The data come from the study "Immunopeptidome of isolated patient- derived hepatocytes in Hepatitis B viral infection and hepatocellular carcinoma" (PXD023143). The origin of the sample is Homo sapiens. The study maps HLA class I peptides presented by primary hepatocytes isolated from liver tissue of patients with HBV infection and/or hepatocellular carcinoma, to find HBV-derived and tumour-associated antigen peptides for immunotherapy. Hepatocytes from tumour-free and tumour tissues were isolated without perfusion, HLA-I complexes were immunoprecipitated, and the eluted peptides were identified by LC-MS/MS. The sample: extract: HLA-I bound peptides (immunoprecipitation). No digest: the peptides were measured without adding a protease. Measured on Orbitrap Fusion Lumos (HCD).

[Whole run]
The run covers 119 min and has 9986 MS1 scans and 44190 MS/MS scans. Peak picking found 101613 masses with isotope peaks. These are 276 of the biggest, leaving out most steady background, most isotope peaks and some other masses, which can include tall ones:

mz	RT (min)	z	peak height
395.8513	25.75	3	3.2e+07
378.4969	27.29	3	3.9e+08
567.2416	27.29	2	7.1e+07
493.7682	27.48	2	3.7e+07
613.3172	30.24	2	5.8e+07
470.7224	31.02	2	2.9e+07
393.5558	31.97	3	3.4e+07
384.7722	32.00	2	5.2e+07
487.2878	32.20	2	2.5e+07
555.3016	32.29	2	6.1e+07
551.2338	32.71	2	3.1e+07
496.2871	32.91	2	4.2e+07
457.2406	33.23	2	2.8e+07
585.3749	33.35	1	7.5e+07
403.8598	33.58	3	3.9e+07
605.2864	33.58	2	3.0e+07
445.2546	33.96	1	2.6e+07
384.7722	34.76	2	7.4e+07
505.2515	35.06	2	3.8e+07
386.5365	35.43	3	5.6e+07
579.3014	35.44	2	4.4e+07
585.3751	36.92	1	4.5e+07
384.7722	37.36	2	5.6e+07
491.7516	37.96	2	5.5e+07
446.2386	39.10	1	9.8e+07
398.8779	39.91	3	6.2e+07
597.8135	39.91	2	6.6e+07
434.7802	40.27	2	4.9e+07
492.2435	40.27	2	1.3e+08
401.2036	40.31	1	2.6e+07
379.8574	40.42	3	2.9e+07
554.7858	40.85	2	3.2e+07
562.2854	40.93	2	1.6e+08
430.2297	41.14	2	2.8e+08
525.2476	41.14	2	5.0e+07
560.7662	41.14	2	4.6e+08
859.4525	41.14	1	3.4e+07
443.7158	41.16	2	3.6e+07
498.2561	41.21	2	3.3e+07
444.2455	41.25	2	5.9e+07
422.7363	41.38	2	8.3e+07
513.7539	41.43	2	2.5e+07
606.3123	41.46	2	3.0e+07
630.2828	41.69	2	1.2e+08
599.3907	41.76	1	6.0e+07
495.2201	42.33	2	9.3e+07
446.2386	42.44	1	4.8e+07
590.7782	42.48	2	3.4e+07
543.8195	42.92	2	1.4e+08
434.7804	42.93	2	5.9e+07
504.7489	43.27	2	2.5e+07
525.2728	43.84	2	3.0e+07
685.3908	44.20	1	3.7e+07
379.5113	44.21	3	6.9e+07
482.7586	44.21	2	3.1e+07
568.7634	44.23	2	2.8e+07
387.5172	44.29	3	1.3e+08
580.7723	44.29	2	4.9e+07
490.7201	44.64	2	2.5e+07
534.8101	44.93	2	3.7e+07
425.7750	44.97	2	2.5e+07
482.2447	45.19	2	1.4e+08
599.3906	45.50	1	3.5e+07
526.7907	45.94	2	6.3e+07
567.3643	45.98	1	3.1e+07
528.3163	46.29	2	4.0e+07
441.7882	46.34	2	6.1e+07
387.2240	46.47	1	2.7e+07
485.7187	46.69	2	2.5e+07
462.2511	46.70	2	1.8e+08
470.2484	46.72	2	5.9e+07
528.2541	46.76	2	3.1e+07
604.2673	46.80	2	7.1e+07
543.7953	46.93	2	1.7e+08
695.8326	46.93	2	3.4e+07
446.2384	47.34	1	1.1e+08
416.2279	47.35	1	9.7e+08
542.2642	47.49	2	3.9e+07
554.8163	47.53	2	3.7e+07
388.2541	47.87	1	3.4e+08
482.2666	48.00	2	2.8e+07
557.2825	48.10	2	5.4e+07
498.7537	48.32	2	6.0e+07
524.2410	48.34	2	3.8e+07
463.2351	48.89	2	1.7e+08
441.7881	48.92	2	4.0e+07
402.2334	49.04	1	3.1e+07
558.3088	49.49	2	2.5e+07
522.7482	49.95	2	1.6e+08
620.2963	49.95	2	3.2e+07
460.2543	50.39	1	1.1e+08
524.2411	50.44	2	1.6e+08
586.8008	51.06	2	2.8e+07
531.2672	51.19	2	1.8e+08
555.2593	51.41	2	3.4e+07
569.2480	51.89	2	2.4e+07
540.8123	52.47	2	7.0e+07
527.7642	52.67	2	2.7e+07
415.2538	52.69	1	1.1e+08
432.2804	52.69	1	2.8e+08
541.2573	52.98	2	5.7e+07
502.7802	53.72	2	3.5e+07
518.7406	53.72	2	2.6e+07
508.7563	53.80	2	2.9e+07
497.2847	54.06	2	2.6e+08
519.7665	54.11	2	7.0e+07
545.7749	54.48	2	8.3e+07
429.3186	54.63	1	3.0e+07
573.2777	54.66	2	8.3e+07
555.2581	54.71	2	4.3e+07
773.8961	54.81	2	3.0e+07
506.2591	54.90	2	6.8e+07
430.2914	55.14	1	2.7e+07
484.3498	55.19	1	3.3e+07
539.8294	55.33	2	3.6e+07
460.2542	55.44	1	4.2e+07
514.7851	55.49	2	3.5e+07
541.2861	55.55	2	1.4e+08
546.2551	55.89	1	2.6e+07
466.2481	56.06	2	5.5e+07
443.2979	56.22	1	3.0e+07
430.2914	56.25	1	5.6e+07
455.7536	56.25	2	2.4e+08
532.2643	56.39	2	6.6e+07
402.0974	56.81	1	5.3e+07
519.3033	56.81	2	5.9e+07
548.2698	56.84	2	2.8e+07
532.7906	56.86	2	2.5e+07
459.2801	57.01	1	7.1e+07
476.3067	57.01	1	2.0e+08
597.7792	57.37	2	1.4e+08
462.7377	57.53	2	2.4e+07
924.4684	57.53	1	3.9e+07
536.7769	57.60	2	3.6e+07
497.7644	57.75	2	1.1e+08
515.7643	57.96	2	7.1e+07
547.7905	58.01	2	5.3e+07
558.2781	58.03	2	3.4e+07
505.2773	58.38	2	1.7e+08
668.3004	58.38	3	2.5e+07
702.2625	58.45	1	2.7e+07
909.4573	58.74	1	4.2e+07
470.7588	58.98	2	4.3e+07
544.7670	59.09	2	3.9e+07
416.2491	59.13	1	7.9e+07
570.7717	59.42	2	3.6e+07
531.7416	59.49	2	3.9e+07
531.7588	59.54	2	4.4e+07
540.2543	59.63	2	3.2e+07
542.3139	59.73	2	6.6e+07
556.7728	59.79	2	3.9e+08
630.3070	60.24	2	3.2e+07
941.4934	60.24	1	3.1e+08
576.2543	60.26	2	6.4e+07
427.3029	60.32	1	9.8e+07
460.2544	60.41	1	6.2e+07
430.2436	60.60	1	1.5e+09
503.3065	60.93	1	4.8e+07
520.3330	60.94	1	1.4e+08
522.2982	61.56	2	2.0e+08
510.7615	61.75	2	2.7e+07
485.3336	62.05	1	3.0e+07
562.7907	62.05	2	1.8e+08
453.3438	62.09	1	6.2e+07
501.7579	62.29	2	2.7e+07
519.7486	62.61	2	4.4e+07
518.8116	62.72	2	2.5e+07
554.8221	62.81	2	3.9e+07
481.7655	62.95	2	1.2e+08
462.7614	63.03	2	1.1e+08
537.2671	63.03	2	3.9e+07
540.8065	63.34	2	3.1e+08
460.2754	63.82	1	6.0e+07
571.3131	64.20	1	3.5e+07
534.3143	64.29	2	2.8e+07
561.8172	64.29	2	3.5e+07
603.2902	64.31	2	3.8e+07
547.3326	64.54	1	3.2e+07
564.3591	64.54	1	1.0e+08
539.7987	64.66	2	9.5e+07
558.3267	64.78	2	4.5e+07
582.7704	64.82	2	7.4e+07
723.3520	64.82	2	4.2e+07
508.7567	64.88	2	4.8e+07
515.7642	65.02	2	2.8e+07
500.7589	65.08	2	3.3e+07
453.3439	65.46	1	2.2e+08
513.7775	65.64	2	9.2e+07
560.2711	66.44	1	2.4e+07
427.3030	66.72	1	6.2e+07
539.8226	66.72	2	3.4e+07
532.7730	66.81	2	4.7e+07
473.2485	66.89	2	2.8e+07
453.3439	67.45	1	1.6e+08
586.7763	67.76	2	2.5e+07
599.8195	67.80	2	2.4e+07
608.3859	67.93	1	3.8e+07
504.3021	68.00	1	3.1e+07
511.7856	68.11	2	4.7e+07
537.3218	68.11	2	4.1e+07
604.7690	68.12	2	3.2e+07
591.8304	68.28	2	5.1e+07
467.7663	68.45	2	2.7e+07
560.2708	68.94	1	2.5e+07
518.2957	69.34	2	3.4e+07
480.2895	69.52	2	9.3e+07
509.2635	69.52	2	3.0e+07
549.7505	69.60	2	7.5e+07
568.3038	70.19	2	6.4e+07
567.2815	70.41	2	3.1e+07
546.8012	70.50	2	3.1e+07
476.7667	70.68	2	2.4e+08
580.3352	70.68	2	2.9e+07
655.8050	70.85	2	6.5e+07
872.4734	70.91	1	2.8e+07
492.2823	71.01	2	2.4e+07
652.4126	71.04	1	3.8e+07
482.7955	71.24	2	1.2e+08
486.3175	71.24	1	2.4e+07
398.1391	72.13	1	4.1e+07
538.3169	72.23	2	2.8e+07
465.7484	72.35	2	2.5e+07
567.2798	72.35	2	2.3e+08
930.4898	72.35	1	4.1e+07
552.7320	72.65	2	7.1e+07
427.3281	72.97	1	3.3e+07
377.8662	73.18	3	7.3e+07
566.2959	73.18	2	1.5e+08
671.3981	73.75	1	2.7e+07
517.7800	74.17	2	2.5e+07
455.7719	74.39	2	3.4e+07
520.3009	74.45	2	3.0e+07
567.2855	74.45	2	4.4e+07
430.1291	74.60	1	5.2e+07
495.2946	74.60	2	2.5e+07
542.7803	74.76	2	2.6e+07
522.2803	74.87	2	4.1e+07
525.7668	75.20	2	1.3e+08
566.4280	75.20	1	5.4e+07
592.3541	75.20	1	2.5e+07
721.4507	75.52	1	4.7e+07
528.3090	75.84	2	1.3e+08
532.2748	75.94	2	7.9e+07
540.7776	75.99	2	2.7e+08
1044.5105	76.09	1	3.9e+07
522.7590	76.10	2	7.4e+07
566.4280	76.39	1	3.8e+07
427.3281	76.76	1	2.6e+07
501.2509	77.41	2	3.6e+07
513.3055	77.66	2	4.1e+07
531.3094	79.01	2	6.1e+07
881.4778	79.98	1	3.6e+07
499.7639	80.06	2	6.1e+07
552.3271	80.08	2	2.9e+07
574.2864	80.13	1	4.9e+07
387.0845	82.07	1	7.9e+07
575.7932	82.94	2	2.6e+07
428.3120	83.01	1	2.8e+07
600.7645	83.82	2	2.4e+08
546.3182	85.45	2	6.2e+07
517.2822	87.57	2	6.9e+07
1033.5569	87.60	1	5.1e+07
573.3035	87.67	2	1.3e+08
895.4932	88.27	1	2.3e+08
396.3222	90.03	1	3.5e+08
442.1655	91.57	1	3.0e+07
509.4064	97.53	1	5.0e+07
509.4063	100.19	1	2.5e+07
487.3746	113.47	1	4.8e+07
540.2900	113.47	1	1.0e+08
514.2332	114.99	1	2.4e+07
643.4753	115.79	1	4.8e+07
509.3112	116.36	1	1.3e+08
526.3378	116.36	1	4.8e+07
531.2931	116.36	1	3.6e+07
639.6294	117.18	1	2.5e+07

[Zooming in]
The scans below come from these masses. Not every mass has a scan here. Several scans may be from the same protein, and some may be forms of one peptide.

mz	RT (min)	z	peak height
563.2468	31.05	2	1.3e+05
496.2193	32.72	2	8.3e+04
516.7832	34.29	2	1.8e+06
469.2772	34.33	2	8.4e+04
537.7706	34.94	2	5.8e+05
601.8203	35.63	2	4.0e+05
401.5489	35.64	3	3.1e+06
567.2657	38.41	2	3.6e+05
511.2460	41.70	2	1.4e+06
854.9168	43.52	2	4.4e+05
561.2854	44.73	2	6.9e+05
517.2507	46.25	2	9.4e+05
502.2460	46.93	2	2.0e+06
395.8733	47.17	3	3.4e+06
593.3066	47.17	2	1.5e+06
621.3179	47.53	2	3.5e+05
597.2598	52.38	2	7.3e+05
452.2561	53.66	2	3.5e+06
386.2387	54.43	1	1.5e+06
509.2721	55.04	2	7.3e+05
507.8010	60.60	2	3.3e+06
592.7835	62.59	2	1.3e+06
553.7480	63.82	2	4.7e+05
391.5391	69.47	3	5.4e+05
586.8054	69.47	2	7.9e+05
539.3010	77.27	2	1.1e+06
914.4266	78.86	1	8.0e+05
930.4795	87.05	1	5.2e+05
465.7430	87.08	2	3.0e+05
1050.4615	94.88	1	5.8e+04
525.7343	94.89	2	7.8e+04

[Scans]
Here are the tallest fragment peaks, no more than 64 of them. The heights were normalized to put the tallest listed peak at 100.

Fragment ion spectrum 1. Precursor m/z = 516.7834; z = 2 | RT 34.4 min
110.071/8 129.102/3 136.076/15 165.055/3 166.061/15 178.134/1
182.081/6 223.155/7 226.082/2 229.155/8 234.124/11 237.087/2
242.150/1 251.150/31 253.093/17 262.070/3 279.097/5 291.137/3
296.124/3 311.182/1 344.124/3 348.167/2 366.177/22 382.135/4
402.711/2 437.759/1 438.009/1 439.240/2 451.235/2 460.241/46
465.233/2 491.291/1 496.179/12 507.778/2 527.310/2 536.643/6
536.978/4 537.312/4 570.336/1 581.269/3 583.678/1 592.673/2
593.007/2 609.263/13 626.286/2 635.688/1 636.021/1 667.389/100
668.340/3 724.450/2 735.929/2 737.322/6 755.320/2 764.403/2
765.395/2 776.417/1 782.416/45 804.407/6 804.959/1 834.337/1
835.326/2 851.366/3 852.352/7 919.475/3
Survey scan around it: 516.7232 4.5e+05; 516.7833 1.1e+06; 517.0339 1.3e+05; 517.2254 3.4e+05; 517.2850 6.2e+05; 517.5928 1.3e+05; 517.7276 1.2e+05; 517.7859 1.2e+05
Rank 1: IHDPGRGAPL
Posterior probability: 0.99
Close rivals: -
Protein: Large ribosomal subunit protein uL2 (RPL8, P62917)
Labelled peaks: 229.155 y2 +PL, 570.336 y6, 667.389 y7 +P, 782.416 y8 +D, 919.475 y9 +H, 460.241 y9(2+), 251.150 b2 +IH, 366.177 b3 +D, 804.407 b8, 402.711 b8(2+), 451.235 b9(2+) +P, 764.403 y8-H2O, 765.395 y8-NH3, 348.167 b3-H2O, 223.155 a2, 776.417 a8, 507.778 prec-H2O(2+), 253.093 int HD, 311.182 int PGR, 439.240 int PGRGA, 110.071 immonium H
Another precursor seems to contribute: DEHNIQNY/2 at m/z 516.72, with 182.081 y1, 296.124 y2, 382.135 b3, 496.179 b4, 609.263 b5, 737.322 b6, 851.366 b7

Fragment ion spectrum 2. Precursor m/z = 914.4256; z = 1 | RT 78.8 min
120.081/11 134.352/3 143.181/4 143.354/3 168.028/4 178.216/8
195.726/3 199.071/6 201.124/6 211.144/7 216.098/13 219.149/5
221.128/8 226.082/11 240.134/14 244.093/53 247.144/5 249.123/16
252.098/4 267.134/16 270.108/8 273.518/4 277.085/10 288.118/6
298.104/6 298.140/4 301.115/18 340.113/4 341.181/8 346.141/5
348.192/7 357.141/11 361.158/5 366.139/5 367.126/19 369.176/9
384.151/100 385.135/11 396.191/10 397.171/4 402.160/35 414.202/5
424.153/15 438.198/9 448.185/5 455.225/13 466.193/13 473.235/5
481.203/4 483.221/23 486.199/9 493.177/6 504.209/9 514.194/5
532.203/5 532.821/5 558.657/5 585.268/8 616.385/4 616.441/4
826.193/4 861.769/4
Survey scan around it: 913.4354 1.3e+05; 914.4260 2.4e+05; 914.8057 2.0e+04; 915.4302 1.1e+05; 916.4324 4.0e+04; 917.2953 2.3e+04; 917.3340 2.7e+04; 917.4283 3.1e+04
Rank 1: NEGTVFTF
Posterior probability: 0.99
Close rivals: -
Protein: Prolyl endopeptidase (PREP, P48147)
Labelled peaks: 267.134 y2 +TF, 414.202 y3 +F, 244.093 b2 +NE, 301.115 b3 +G, 402.160 b4 +T, 249.123 y2-H2O, 396.191 y3-H2O, 384.151 b4-H2O, 385.135 b4-NH3, 483.221 b5-H2O, 216.098 a2, 201.124 int TV, 219.149 int VF-CO, 247.144 int VF, 270.108 int EGT-H2O, 288.118 int EGT, 348.192 int TVF, 120.081 immonium F

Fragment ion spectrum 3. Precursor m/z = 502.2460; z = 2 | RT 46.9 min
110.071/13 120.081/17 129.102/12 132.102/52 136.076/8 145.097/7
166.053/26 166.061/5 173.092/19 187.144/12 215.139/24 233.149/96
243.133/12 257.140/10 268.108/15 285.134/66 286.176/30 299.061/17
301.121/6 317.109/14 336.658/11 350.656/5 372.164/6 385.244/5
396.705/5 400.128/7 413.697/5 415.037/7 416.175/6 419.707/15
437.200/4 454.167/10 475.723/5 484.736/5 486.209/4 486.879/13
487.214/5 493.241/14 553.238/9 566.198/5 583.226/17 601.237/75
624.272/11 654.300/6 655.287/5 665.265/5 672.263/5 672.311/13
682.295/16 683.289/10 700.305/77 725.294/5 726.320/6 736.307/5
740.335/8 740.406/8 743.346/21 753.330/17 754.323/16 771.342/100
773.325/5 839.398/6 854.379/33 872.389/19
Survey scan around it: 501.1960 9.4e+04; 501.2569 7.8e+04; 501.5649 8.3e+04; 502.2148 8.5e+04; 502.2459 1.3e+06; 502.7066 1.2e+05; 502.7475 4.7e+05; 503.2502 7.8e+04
Rank 1: FHSNDVATL
Posterior probability: 0.99
Close rivals: -
Protein: Rho GTPase-activating protein 19 (ARHGAP19, Q14CB8)
Labelled peaks: 132.102 y1 +L, 233.149 y2 +T, 285.134 b2 +FH, 372.164 b3 +S, 486.209 b4 +N, 601.237 b5 +D, 301.121 b5(2+), 700.305 b6 +V, 350.656 b6(2+), 771.342 b7 +A, 872.389 b8 +T, 215.139 y2-H2O, 286.176 y3-H2O, 385.244 y4-H2O, 419.707 y8-H2O(2+), 583.226 b5-H2O, 682.295 b6-H2O, 753.330 b7-H2O, 754.323 b7-NH3, 854.379 b8-H2O, 257.140 a2, 672.311 a6, 743.346 a7, 493.241 prec-H2O(2+), 145.097 int AT-CO, 173.092 int AT, 317.109 int SND, 416.175 int SNDV, 454.167 int HSND, 110.071 immonium H, 120.081 immonium F

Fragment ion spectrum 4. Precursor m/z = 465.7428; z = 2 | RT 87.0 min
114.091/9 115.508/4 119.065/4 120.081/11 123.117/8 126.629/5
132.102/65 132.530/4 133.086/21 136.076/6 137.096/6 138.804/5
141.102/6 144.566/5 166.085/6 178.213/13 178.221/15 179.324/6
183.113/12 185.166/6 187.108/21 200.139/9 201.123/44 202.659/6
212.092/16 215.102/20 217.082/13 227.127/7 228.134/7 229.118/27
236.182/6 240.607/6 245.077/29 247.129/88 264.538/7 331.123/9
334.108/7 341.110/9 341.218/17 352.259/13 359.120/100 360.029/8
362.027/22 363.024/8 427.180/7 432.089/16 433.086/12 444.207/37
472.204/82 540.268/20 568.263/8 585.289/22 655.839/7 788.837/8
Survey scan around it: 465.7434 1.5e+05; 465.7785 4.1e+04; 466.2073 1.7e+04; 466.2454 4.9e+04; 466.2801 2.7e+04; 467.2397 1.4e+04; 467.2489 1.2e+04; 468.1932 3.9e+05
Rank 1: DENLLVDL
Posterior probability: 0.98
Close rivals: -
Protein: Serine/threonine-protein kinase pim-3 (PIM3, Q86V86)
Labelled peaks: 132.102 y1 +L, 247.129 y2 +D, 245.077 b2 +DE, 359.120 b3 +N, 472.204 b4 +L, 585.289 b5 +L, 114.091 y1-H2O, 229.118 y2-H2O, 341.110 b3-H2O, 568.263 b5-NH3, 217.082 a2, 331.123 a3, 444.207 a4, 187.108 int VD-CO, 200.139 int NL-CO, 215.102 int VD, 228.134 int NL, 341.218 int NLL

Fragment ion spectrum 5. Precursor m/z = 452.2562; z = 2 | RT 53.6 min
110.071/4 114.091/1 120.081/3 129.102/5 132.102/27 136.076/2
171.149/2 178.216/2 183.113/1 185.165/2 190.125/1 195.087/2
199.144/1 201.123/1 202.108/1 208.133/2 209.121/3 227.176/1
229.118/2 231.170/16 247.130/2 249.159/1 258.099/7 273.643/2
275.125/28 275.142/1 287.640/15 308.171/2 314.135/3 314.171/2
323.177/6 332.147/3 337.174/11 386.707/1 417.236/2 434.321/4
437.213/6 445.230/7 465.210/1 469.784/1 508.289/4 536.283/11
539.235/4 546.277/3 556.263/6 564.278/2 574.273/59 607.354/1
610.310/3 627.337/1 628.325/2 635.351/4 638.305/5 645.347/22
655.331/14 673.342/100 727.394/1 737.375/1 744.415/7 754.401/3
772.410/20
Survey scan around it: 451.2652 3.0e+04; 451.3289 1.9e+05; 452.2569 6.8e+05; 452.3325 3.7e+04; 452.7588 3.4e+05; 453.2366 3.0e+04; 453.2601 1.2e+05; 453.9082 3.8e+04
Rank 1: HHGLEVVI
Posterior probability: 0.95
Close rivals: -
Protein: Upstream stimulatory factor 1 (USF1, P22415)
Labelled peaks: 132.102 y1 +I, 231.170 y2 +V, 275.125 b2 +HH, 332.147 b3 +G, 445.230 b4 +L, 574.273 b5 +E, 287.640 b5(2+), 673.342 b6 +V, 337.174 b6(2+), 772.410 b7 +V, 386.707 b7(2+), 114.091 y1-H2O, 314.135 b3-H2O, 556.263 b5-H2O, 655.331 b6-H2O, 754.401 b7-H2O, 247.130 a2, 417.236 a4, 546.277 a5, 645.347 a6, 744.415 a7, 171.149 int VV-CO, 195.087 int HG, 199.144 int VV, 201.123 int EV-CO, 229.118 int EV, 308.171 int HGL, 437.213 int HGLE, 110.071 immonium H

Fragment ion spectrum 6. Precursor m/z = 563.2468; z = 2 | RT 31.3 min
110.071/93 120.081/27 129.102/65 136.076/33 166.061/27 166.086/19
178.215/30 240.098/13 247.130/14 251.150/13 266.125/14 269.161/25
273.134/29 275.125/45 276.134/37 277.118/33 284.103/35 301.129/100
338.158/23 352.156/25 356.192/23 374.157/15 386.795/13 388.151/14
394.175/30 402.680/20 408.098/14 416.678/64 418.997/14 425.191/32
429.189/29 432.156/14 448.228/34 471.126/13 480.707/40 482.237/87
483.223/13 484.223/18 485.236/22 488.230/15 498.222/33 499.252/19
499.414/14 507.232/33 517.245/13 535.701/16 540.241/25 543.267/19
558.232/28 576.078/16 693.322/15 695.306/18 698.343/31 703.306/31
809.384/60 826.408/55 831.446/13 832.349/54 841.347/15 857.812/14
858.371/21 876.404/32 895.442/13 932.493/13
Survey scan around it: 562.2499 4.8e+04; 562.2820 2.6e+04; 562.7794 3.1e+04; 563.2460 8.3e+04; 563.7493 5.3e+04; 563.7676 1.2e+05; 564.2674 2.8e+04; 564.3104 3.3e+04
Rank 1: HHHAGYEQF
Posterior probability: 0.99
Close rivals: -
Protein: Lysosome-associated membrane glycoprotein 2 (LAMP2, P13473)
Labelled peaks: 166.086 y1 +F, 275.125 b2 +HH, 483.223 b4 +HA, 540.241 b5 +G, 703.306 b6 +Y, 352.156 b6(2+), 832.349 b7 +E, 416.678 b7(2+), 480.707 b8(2+) +Q, 276.134 y2-H2O, 277.118 y2-NH3, 394.175 b3-H2O, 247.130 a2, 266.125 int HAG, 110.071 immonium H, 120.081 immonium F, 136.076 immonium Y
Another precursor seems to contribute: YHQNVESHL/2 at m/z 563.77, with 269.161 y2, 301.129 b2, 356.192 y3, 429.189 b3, 485.236 y4, 698.343 y6, 826.408 y7, 858.371 b7

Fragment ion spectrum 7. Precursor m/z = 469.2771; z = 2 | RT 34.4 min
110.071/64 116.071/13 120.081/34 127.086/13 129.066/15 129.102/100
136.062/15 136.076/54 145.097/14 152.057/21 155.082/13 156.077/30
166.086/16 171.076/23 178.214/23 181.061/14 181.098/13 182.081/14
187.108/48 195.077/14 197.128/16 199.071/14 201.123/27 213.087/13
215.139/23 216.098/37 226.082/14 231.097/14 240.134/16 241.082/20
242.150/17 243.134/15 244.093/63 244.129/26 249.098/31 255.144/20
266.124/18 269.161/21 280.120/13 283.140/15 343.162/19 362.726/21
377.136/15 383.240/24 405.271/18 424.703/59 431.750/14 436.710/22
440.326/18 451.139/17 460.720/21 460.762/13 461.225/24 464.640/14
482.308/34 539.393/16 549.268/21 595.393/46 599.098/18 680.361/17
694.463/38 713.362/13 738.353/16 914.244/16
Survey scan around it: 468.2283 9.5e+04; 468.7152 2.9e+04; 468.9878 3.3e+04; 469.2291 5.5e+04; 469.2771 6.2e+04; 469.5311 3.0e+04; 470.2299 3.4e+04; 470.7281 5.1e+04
Rank 1: NEVIVKVH
Posterior probability: 0.99
Close rivals: -
Protein: NAD(P)H oxidoreductase RTN4IP1, mitochondrial (RTN4IP1, Q8WWV3)
Labelled peaks: 156.077 y1 +H, 255.144 y2 +V, 383.240 y3 +K, 482.308 y4 +V, 595.393 y5 +I, 694.463 y6 +V, 244.093 b2 +NE, 343.162 b3 +V, 226.082 b2-H2O, 216.098 a2, 460.762 prec-NH3(2+), 440.326 int VIVK, 110.071 immonium H

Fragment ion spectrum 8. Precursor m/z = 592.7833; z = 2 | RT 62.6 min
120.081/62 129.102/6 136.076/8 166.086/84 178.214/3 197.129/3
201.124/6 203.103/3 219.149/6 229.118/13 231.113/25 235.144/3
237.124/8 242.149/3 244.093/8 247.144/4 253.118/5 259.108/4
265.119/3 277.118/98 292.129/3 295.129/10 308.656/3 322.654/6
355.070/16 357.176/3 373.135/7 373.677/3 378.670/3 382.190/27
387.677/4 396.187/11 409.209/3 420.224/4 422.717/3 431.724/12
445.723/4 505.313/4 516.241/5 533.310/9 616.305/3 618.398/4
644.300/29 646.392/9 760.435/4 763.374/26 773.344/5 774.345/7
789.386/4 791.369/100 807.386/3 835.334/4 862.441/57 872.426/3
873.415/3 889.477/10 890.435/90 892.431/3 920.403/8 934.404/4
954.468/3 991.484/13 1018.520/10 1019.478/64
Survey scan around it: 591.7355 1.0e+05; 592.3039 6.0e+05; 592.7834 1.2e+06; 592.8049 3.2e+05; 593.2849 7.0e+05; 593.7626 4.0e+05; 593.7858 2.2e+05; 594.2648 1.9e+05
Rank 1: TEREQFVEF
Posterior probability: 0.99
Close rivals: -
Protein: Calumenin (CALU, O43852)
Labelled peaks: 166.086 y1 +F, 295.129 y2 +E, 954.468 y7, 516.241 b4, 644.300 b5 +Q, 322.654 b5(2+), 791.369 b6 +F, 396.187 b6(2+), 890.435 b7 +V, 445.723 b7(2+), 1019.478 b8 +E, 277.118 y2-H2O, 774.345 b6-NH3, 387.677 b6-NH3(2+), 872.426 b7-H2O, 873.415 b7-NH3, 203.103 a2, 616.305 a5, 763.374 a6, 862.441 a7, 991.484 a8, 201.124 int VE-CO, 219.149 int FV-CO, 229.118 int VE, 247.144 int FV, 120.081 immonium F
Another precursor seems to contribute: KYQIINEEF/2 at m/z 592.30, with 420.224 b3, 533.310 b4, 646.392 b5, 760.435 b6, 889.477 b7, 1018.520 b8

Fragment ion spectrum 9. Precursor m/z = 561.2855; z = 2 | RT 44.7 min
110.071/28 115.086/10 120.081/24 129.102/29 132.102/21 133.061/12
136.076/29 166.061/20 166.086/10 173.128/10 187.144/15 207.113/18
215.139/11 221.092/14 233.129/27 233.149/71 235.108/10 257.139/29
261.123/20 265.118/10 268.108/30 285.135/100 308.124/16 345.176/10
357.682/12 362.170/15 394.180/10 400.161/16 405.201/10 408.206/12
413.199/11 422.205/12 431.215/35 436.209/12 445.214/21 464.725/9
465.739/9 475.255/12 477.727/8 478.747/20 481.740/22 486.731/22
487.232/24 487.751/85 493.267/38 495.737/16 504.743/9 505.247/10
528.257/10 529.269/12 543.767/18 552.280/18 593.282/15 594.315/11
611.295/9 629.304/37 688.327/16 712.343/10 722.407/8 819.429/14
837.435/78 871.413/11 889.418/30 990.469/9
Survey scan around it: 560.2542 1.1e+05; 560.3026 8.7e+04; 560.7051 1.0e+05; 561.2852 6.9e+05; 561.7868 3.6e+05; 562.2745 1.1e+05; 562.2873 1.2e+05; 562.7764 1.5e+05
Rank 1: FHDKTPYTI
Posterior probability: 0.99
Close rivals: -
Protein: Calnexin (CANX, P27824)
Labelled peaks: 132.102 y1 +I, 233.149 y2 +T, 493.267 y4 +PY, 594.315 y5 +T, 722.407 y6 +K, 837.435 y7 +D, 487.751 y8(2+) +H, 285.135 b2 +FH, 400.161 b3 +D, 528.257 b4 +K, 629.304 b5 +T, 889.418 b7 +PY, 445.214 b7(2+), 990.469 b8 +T, 495.737 b8(2+), 215.139 y2-H2O, 475.255 y4-H2O, 819.429 y7-H2O, 478.747 y8-H2O(2+), 611.295 b5-H2O, 871.413 b7-H2O, 436.209 b7-H2O(2+), 486.731 b8-H2O(2+), 257.139 a2, 552.280 prec-H2O(2+), 233.129 int PY-CO, 261.123 int PY, 265.118 int YT, 345.176 int DKT, 362.170 int TPY, 110.071 immonium H, 120.081 immonium F, 136.076 immonium Y, 487.232 b8-H2O(2+) M+1

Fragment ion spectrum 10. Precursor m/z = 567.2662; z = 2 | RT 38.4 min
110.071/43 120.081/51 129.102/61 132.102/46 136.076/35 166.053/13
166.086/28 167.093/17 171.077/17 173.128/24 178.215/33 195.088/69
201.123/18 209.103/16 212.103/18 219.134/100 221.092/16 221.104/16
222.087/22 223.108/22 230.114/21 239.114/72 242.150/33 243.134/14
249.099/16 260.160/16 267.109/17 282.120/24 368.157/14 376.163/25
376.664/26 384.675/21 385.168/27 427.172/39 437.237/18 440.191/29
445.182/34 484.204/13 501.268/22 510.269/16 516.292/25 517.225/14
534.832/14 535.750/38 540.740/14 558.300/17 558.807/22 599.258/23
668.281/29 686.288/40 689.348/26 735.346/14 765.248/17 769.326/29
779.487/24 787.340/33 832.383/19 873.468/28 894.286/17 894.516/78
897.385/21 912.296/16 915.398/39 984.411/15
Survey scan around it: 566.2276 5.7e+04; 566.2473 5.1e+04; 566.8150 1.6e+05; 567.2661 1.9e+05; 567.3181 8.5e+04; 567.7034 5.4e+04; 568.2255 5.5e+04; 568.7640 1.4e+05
Rank 1: GHSYPGSTQSL
Posterior probability: 0.99
Close rivals: -
Protein: Histone-lysine N-methyltransferase 2C (KMT2C, Q8NEZ4)
Labelled peaks: 132.102 y1 +L, 219.134 y2 +S, 689.348 y7, 195.088 b2 +GH, 282.120 b3 +S, 445.182 b4 +Y, 599.258 b6 +PG, 686.288 b7 +S, 787.340 b8 +T, 915.398 b9 +Q, 201.123 y2-H2O, 427.172 b4-H2O, 668.281 b7-H2O, 769.326 b8-H2O, 385.168 b8-H2O(2+), 897.385 b9-H2O, 984.411 b10-H2O, 167.093 a2, 110.071 immonium H, 136.076 immonium Y

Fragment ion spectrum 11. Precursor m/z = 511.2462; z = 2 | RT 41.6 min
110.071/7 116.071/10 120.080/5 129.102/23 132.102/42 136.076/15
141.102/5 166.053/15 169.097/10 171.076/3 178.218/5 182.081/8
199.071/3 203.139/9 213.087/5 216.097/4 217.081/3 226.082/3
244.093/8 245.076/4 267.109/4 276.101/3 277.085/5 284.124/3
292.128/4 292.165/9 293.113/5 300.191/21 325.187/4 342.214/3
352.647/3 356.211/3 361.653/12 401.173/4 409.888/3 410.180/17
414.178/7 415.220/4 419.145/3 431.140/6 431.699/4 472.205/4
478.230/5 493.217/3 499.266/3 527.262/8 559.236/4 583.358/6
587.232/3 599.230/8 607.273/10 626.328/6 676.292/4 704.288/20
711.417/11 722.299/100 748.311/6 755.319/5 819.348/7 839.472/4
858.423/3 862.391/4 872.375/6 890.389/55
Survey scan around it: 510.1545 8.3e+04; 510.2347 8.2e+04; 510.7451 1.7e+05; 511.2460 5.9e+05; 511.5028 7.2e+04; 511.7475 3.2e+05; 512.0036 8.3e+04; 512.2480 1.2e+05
Rank 1: YKADEDPAL
Posterior probability: 0.99
Close rivals: -
Protein: Phosphatidylinositol transfer protein beta isoform (PITPNB, P48739)
Labelled peaks: 132.102 y1 +L, 203.139 y2 +A, 300.191 y3 +P, 415.220 y4 +D, 858.423 y8, 292.165 b2 +YK, 478.230 b4 +AD, 607.273 b5 +E, 722.299 b6 +D, 361.653 b6(2+), 819.348 b7 +P, 410.180 b7(2+), 890.389 b8 +A, 704.288 b6-H2O, 352.647 b6-H2O(2+), 401.173 b7-H2O(2+), 872.375 b8-H2O, 862.391 a8, 141.102 int PA-CO, 169.097 int PA, 213.087 int DP, 217.081 int DE-CO, 245.076 int DE, 284.124 int DPA, 431.140 int ADED, 136.076 immonium Y

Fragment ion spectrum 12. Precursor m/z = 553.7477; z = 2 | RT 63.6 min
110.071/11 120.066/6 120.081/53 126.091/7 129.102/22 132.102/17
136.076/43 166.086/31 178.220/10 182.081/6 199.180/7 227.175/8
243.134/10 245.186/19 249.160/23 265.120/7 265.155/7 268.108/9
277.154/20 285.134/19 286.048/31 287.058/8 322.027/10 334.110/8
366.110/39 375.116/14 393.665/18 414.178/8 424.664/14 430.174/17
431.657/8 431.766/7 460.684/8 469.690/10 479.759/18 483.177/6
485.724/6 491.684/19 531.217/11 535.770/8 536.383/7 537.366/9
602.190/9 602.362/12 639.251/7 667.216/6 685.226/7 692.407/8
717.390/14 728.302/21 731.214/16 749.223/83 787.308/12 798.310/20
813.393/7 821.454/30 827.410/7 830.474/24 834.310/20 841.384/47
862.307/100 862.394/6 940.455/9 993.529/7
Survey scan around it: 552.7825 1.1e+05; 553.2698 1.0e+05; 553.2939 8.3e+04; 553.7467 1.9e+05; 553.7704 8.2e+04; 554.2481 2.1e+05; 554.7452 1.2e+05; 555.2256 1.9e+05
Rank 1: unidentified

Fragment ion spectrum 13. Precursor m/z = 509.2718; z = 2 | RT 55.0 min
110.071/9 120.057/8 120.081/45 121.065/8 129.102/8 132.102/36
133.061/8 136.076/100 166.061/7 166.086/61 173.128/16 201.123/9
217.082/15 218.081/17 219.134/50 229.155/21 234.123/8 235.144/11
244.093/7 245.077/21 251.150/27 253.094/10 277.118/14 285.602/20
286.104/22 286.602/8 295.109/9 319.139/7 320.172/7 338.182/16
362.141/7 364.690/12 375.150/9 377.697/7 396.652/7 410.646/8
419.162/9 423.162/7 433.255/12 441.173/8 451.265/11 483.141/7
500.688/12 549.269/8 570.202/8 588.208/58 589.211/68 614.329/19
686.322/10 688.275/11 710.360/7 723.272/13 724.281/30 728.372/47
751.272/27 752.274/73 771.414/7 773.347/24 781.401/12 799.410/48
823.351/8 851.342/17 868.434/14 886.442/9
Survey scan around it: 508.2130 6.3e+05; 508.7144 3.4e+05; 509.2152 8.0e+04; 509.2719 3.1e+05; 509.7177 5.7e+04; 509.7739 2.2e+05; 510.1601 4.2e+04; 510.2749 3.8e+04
Rank 1: IHSIYNASL
Posterior probability: 0.99
Close rivals: -
Protein: Glucose-6-phosphatase catalytic subunit 1 (G6PC1, P35575)
Labelled peaks: 132.102 y1 +L, 219.134 y2 +S, 251.150 b2 +IH, 338.182 b3 +S, 451.265 b4 +I, 614.329 b5 +Y, 728.372 b6 +N, 364.690 b6(2+), 799.410 b7 +A, 886.442 b8 +S, 201.123 y2-H2O, 549.269 y5-H2O, 320.172 b3-H2O, 433.255 b4-H2O, 710.360 b6-H2O, 781.401 b7-H2O, 868.434 b8-H2O, 771.414 a7, 110.071 immonium H, 136.076 immonium Y

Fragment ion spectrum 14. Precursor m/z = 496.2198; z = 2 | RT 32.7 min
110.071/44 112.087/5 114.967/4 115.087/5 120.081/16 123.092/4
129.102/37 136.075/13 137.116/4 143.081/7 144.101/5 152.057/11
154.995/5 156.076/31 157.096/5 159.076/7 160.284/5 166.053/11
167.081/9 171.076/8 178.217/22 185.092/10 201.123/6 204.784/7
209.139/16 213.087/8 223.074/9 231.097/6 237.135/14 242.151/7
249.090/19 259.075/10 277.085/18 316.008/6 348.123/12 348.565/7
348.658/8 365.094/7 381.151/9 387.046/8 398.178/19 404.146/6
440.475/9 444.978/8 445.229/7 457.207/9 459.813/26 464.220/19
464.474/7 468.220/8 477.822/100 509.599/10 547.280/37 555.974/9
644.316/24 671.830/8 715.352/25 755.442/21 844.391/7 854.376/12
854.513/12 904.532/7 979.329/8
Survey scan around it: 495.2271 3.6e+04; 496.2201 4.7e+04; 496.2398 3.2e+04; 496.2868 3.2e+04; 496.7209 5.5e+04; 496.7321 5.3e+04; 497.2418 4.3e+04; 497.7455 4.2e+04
Rank 1: M(ox)EAFVNQH
Posterior probability: 0.99
Close rivals: -
Protein: BBSome complex member BBS1 (BBS1, Q8NFJ9)
Labelled peaks: 156.076 y1 +H, 398.178 y3 +NQ, 644.316 y5 +FV, 715.352 y6 +A, 844.391 y7 +E, 277.085 b2 +M(ox)E, 348.123 b3 +A, 381.151 y3-NH3, 213.087 b2-CH4SO, 259.075 b2-H2O, 249.090 a2, 464.220 prec-CH4SO(2+), 110.071 immonium H, 120.081 immonium F

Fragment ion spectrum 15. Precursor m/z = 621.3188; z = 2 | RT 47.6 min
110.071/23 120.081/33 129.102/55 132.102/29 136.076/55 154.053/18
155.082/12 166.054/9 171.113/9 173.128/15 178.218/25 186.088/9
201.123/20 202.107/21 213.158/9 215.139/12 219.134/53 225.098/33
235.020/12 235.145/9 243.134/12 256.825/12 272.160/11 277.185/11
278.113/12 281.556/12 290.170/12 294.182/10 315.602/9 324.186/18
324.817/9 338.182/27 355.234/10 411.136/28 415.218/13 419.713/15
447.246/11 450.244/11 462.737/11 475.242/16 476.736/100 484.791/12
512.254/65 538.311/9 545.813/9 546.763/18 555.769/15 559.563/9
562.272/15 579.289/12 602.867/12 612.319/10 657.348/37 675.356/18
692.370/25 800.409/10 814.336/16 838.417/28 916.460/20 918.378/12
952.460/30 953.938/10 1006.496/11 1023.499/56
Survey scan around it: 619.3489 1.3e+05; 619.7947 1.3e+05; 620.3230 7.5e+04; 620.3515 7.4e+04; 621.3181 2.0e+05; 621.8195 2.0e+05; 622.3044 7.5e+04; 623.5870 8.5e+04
Relative to scan 13, this peptide measures about 224.09 Da heavier. Recurring here: that scan's y1 and y2. Shifted by that mass: that scan's b2 to 475.242 (b4 here), b3 to 562.272 (b5 here), b4 to 675.356 (b6 here), b5 to 838.417 (b7 here), b6 to 952.460 (b8 here).
Rank 1: SHIHSIYNASL
Posterior probability: 0.99
Close rivals: -
Protein: Glucose-6-phosphatase catalytic subunit 1 (G6PC1, P35575)
Labelled peaks: 132.102 y1 +L, 219.134 y2 +S, 290.170 y3 +A, 225.098 b2 +SH, 338.182 b3 +I, 475.242 b4 +H, 562.272 b5 +S, 675.356 b6 +I, 838.417 b7 +Y, 419.713 b7(2+), 952.460 b8 +N, 476.736 b8(2+), 1023.499 b9 +A, 512.254 b9(2+), 555.769 b10(2+) +S, 201.123 y2-H2O, 272.160 y3-H2O, 657.348 b6-H2O, 546.763 b10-H2O(2+), 447.246 a4, 186.088 int NA, 278.113 int YN, 110.071 immonium H, 136.076 immonium Y

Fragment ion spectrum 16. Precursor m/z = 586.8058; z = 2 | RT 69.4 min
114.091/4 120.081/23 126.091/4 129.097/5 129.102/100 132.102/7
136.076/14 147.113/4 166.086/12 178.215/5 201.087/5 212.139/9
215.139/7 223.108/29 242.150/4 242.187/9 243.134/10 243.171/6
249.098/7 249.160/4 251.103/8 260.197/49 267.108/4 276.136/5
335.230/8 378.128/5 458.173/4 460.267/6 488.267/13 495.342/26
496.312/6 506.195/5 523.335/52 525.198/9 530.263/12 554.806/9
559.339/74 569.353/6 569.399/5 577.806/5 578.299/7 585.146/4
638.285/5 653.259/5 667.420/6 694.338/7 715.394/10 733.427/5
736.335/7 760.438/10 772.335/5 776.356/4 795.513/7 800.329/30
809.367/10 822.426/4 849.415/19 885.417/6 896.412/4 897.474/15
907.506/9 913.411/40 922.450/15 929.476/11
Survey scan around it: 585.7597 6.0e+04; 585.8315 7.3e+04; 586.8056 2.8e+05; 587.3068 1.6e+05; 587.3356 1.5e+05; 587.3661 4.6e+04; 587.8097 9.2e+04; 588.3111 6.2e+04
Rank 1: M(ox)KDDFFIKI
Posterior probability: 0.99
Close rivals: -
Protein: Phosphatidylinositol transfer protein beta isoform (PITPNB, P48739)
Labelled peaks: 132.102 y1 +I, 260.197 y2 +K, 667.420 y5 +FFI, 897.474 y7 +DD, 276.136 b2 +M(ox)K, 506.195 b4 +DD, 653.259 b5 +F, 800.329 b6 +F, 913.411 b7 +I, 114.091 y1-H2O, 242.187 y2-H2O, 243.171 y2-NH3, 212.139 b2-CH4SO, 736.335 b6-CH4SO, 849.415 b7-CH4SO, 772.335 a6, 885.417 a7, 554.806 prec-CH4SO(2+), 378.128 int DDF, 525.198 int DDFF, 120.081 immonium F

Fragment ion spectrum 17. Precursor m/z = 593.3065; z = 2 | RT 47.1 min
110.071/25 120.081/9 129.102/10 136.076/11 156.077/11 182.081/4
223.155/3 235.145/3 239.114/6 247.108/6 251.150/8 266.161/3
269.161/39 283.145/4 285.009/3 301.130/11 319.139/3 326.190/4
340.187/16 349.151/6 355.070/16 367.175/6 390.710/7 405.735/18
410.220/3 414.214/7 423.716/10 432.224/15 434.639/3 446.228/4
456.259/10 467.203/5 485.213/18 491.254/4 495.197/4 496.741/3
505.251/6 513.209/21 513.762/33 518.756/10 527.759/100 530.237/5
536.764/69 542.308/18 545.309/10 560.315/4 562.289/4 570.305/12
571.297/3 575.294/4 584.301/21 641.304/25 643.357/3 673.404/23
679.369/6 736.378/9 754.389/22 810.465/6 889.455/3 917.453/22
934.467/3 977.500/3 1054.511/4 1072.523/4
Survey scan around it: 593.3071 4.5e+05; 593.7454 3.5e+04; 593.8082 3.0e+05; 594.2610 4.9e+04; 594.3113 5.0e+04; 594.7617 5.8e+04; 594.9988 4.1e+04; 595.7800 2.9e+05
Rank 1: (pyro)-QYTHKIYHL
Posterior probability: 0.99
Close rivals: -
Protein: Phosphatidylinositol transfer protein beta isoform (PITPNB, P48739) (or a close relative)
Labelled peaks: 269.161 y2 +HL, 432.224 y3 +Y, 545.309 y4 +I, 673.404 y5 +K, 810.465 y6 +H, 405.735 y6(2+), 456.259 y7(2+) +T, 513.209 b4, 641.304 b5 +K, 754.389 b6 +I, 917.453 b7 +Y, 1054.511 b8 +H, 527.759 b8(2+), 251.150 y2-H2O, 414.214 y3-H2O, 495.197 b4-H2O, 736.378 b6-H2O, 518.756 b8-H2O(2+), 247.108 a2, 485.213 a4, 889.455 a7, 584.301 prec-H2O(2+), 239.114 int TH, 266.161 int HK, 301.130 int YH, 542.308 int HKIY, 110.071 immonium H, 136.076 immonium Y

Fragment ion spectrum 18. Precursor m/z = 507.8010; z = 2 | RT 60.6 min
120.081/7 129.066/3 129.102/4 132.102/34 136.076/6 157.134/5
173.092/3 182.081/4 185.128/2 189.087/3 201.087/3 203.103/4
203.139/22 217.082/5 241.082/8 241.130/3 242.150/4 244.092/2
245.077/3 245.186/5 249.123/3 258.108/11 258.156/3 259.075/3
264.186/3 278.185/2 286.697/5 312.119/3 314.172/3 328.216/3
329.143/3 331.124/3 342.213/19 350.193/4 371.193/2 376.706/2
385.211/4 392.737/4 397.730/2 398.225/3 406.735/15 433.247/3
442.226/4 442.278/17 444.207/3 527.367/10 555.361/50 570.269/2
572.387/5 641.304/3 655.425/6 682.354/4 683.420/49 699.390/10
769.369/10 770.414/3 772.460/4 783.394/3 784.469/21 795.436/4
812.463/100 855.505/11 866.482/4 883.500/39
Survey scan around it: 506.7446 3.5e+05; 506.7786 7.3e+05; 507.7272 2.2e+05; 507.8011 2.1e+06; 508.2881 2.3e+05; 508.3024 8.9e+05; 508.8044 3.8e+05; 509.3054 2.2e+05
Rank 1: TRLAIQEAL
Posterior probability: 0.99
Close rivals: -
Protein: Proteasome adapter and scaffold protein ECM29 (ECPAS, Q5VYK3)
Labelled peaks: 132.102 y1 +L, 203.139 y2 +A, 258.156 b2 +TR, 442.278 b4 +LA, 555.361 b5 +I, 278.185 b5(2+), 683.420 b6 +Q, 342.213 b6(2+), 812.463 b7 +E, 406.735 b7(2+), 883.500 b8 +A, 185.128 y2-H2O, 314.172 y3-H2O, 442.226 y4-H2O, 241.130 b2-NH3, 795.436 b7-NH3, 397.730 b7-H2O(2+), 398.225 b7-NH3(2+), 433.247 b8-H2O(2+), 527.367 a5, 655.425 a6, 784.469 a7, 855.505 a8, 173.092 int EA-CO, 201.087 int EA, 242.150 int IQ, 258.108 int QE, 329.143 int QEA, 371.193 int IQE

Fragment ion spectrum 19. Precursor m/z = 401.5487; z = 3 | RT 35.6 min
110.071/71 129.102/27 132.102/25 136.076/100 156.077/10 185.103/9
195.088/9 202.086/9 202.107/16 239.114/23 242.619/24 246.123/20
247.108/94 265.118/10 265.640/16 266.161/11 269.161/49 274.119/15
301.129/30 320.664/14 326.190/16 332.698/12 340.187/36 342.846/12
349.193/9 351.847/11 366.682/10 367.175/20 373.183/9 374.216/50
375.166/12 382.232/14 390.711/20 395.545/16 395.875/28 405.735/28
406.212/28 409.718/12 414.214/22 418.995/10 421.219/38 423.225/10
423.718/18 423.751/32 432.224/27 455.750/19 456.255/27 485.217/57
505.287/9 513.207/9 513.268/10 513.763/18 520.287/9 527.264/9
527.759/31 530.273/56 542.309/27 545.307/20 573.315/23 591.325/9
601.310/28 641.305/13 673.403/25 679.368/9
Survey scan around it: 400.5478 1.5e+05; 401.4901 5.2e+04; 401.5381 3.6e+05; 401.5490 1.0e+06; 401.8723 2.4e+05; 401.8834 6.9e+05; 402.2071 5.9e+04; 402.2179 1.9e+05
Relative to scan 17, this peptide measures about 17.03 Da heavier. The peaks in common include that scan's y2, y3, y4, y5, y6(2+) and y7(2+).
Rank 1: QYTHKIYHL
Posterior probability: 0.99
Close rivals: -
Protein: Phosphatidylinositol transfer protein beta isoform (PITPNB, P48739) (or a close relative)
Labelled peaks: 132.102 y1 +L, 269.161 y2 +H, 432.224 y3 +Y, 545.307 y4 +I, 673.403 y5 +K, 405.735 y6(2+) +H, 456.255 y7(2+) +T, 414.214 y3-H2O, 274.119 b2-H2O, 375.166 b3-H2O, 513.207 b4-NH3, 641.305 b5-NH3, 320.664 b5-H2O(2+), 527.264 b8-H2O(2+), 527.759 b8-NH3(2+), 395.545 prec-H2O(3+), 395.875 prec-NH3(3+), 530.273 int YTHK, 542.309 int HKIY, 110.071 immonium H, 136.076 immonium Y

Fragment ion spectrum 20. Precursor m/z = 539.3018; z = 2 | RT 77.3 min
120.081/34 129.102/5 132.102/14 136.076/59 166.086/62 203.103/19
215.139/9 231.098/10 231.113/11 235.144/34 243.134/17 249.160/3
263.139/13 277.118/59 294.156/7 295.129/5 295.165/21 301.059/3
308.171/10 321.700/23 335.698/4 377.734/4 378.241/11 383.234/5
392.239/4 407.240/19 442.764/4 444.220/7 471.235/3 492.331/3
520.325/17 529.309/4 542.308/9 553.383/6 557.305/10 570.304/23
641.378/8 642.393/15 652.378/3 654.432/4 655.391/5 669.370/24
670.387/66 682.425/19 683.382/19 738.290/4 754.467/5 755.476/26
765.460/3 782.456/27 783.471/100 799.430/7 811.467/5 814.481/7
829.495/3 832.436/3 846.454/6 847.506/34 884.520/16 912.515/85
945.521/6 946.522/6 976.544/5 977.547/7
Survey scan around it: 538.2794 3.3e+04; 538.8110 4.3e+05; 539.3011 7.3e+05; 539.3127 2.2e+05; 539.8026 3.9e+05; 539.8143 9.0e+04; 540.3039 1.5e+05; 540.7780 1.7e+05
Rank 1: TEGRLILEF
Posterior probability: 0.99
Close rivals: -
Protein: LIM domain-binding protein 2 (LDB2, O43679)
Labelled peaks: 166.086 y1 +F, 295.129 y2 +E, 847.506 y7, 976.544 y8 +E, 231.098 b2 +TE, 444.220 b4 +GR, 557.305 b5 +L, 670.387 b6 +I, 335.698 b6(2+), 783.471 b7 +L, 392.239 b7(2+), 912.515 b8 +E, 277.118 y2-H2O, 829.495 y7-H2O, 652.378 b6-H2O, 765.460 b7-H2O, 383.234 b7-H2O(2+), 203.103 a2, 529.309 a5, 642.393 a6, 755.476 a7, 884.520 a8, 215.139 int LE-CO, 243.134 int LE, 120.081 immonium F
Another precursor seems to contribute: VYLGHVIYL/2 at m/z 538.81, with 132.102 y1, 263.139 b2, 295.165 y2, 570.304 b5, 669.370 b6, 782.456 b7, 814.481 y7, 945.521 b8, 977.547 y8

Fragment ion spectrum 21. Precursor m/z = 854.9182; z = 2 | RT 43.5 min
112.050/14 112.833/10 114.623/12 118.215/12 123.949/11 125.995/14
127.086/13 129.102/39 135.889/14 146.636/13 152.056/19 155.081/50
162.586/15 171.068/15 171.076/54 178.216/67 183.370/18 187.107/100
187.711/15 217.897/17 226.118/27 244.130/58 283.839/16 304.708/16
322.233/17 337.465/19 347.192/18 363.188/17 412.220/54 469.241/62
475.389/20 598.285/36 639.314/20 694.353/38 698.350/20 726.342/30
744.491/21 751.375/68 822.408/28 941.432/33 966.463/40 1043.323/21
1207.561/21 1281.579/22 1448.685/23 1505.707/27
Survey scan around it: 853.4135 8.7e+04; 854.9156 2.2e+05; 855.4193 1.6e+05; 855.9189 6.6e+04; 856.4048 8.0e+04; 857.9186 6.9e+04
Rank 1: no confident match

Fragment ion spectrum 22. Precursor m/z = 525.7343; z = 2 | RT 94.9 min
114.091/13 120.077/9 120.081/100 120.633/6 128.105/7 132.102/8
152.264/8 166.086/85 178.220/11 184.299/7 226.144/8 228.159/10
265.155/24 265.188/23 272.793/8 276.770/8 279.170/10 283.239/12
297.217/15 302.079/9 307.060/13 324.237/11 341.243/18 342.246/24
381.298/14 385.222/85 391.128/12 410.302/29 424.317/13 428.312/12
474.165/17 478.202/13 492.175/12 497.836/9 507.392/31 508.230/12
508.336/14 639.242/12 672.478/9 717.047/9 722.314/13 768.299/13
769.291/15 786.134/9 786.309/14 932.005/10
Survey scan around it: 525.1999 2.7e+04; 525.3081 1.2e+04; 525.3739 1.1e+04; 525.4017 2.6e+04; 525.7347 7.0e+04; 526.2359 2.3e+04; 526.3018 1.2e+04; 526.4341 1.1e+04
Rank 1: M(ox)ENTFFVF
Posterior probability: 0.99
Close rivals: -
Protein: Transmembrane channel-like protein 6 (TMC6, Q7Z403)
Labelled peaks: 166.086 y1 +F, 265.155 y2 +V, 391.128 b3 +M(ox)EN, 492.175 b4 +T, 639.242 b5 +F, 786.309 b6 +F, 474.165 b4-H2O, 722.314 b6-CH4SO, 768.299 b6-H2O, 769.291 b6-NH3, 120.081 immonium F

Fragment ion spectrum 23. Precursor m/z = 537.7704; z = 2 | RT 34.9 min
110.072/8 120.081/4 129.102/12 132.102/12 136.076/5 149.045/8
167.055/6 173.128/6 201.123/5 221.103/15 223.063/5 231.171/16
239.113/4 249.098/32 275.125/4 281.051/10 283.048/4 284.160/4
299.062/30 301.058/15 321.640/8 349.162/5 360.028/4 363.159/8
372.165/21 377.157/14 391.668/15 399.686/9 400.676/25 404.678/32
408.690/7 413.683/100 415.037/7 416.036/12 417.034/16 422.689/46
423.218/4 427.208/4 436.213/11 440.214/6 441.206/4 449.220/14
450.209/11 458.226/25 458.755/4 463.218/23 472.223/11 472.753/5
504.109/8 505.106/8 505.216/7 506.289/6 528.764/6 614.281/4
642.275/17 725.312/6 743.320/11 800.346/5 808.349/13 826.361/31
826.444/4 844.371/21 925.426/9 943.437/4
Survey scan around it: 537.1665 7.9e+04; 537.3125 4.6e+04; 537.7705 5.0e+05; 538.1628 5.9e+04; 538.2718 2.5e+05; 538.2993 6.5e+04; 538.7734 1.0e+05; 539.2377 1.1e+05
Rank 1: (pyro)-QHQQHTTVI
Posterior probability: 0.99
Close rivals: -
Protein: Histone-lysine N-methyltransferase 2C (KMT2C, Q8NEZ4)
Labelled peaks: 132.102 y1 +I, 231.171 y2 +V, 826.444 y7, 249.098 b2 +(pyro)-QH, 377.157 b3 +Q, 505.216 b4 +Q, 642.275 b5 +H, 321.640 b5(2+), 743.320 b6 +T, 372.165 b6(2+), 844.371 b7 +T, 422.689 b7(2+), 943.437 b8 +V, 472.223 b8(2+), 725.312 b6-H2O, 363.159 b6-H2O(2+), 826.361 b7-H2O, 413.683 b7-H2O(2+), 925.426 b8-H2O, 463.218 b8-H2O(2+), 221.103 a2, 349.162 a3, 614.281 a5, 528.764 prec-H2O(2+), 173.128 int TV-CO, 201.123 int TV, 239.113 int HT, 110.072 immonium H

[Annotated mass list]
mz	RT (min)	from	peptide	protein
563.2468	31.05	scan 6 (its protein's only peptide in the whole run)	HHHAGYEQF	LAMP2 (rests on one peptide)
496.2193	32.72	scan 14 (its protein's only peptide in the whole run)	M(ox)EAFVNQH	BBS1 (rests on one peptide)
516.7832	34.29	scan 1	IHDPGRGAPL	RPL8
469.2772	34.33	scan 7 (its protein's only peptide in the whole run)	NEVIVKVH	RTN4IP1 (rests on one peptide)
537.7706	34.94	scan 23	(pyro)-QHQQHTTVI	KMT2C
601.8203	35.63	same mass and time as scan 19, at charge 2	QYTHKIYHL	PITPNB (or a close relative)
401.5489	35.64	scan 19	QYTHKIYHL	PITPNB (or a close relative)
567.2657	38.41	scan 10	GHSYPGSTQSL	KMT2C
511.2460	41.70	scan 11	YKADEDPAL	PITPNB
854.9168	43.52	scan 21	unlabelled	-
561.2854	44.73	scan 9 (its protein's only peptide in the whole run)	FHDKTPYTI	CANX (rests on one peptide)
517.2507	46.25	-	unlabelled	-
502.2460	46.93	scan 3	FHSNDVATL	ARHGAP19
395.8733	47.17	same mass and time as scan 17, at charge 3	(pyro)-QYTHKIYHL	PITPNB (or a close relative)
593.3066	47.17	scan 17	(pyro)-QYTHKIYHL	PITPNB (or a close relative)
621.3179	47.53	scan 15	SHIHSIYNASL	G6PC1
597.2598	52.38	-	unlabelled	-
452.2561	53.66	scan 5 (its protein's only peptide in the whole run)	HHGLEVVI	USF1 (rests on one peptide)
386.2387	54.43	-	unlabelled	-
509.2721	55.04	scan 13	IHSIYNASL	G6PC1
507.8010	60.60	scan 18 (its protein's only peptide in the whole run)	TRLAIQEAL	ECPAS (rests on one peptide)
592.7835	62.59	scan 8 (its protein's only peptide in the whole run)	TEREQFVEF	CALU (rests on one peptide)
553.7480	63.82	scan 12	unlabelled	-
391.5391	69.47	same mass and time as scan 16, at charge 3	M(ox)KDDFFIKI	PITPNB
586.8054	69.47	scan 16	M(ox)KDDFFIKI	PITPNB
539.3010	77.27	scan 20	TEGRLILEF	LDB2
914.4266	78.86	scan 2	NEGTVFTF	PREP
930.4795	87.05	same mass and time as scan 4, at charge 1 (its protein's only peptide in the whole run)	DENLLVDL	PIM3 (rests on one peptide)
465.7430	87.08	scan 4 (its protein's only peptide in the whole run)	DENLLVDL	PIM3 (rests on one peptide)
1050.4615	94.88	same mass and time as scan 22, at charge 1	M(ox)ENTFFVF	TMC6
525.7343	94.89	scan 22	M(ox)ENTFFVF	TMC6

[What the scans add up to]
- Scans 10 and 23: 2 peptides of Histone-lysine N-methyltransferase 2C (KMT2C, Q8NEZ4). These scans cover residues 3312-3320 and 3579-3589 of its 4911 residues.
- Scans 11, 16, 17 and 19: 3 peptides of Phosphatidylinositol transfer protein beta isoform (PITPNB, P48739). These scans cover residues 56-64, 103-111 and 154-162 of its 271 residues. 1 of the peptides could also come from a close relative.
- Scans 13 and 15: 2 peptides of Glucose-6-phosphatase catalytic subunit 1 (G6PC1, P35575). These scans cover residues 196-206 of its 357 residues.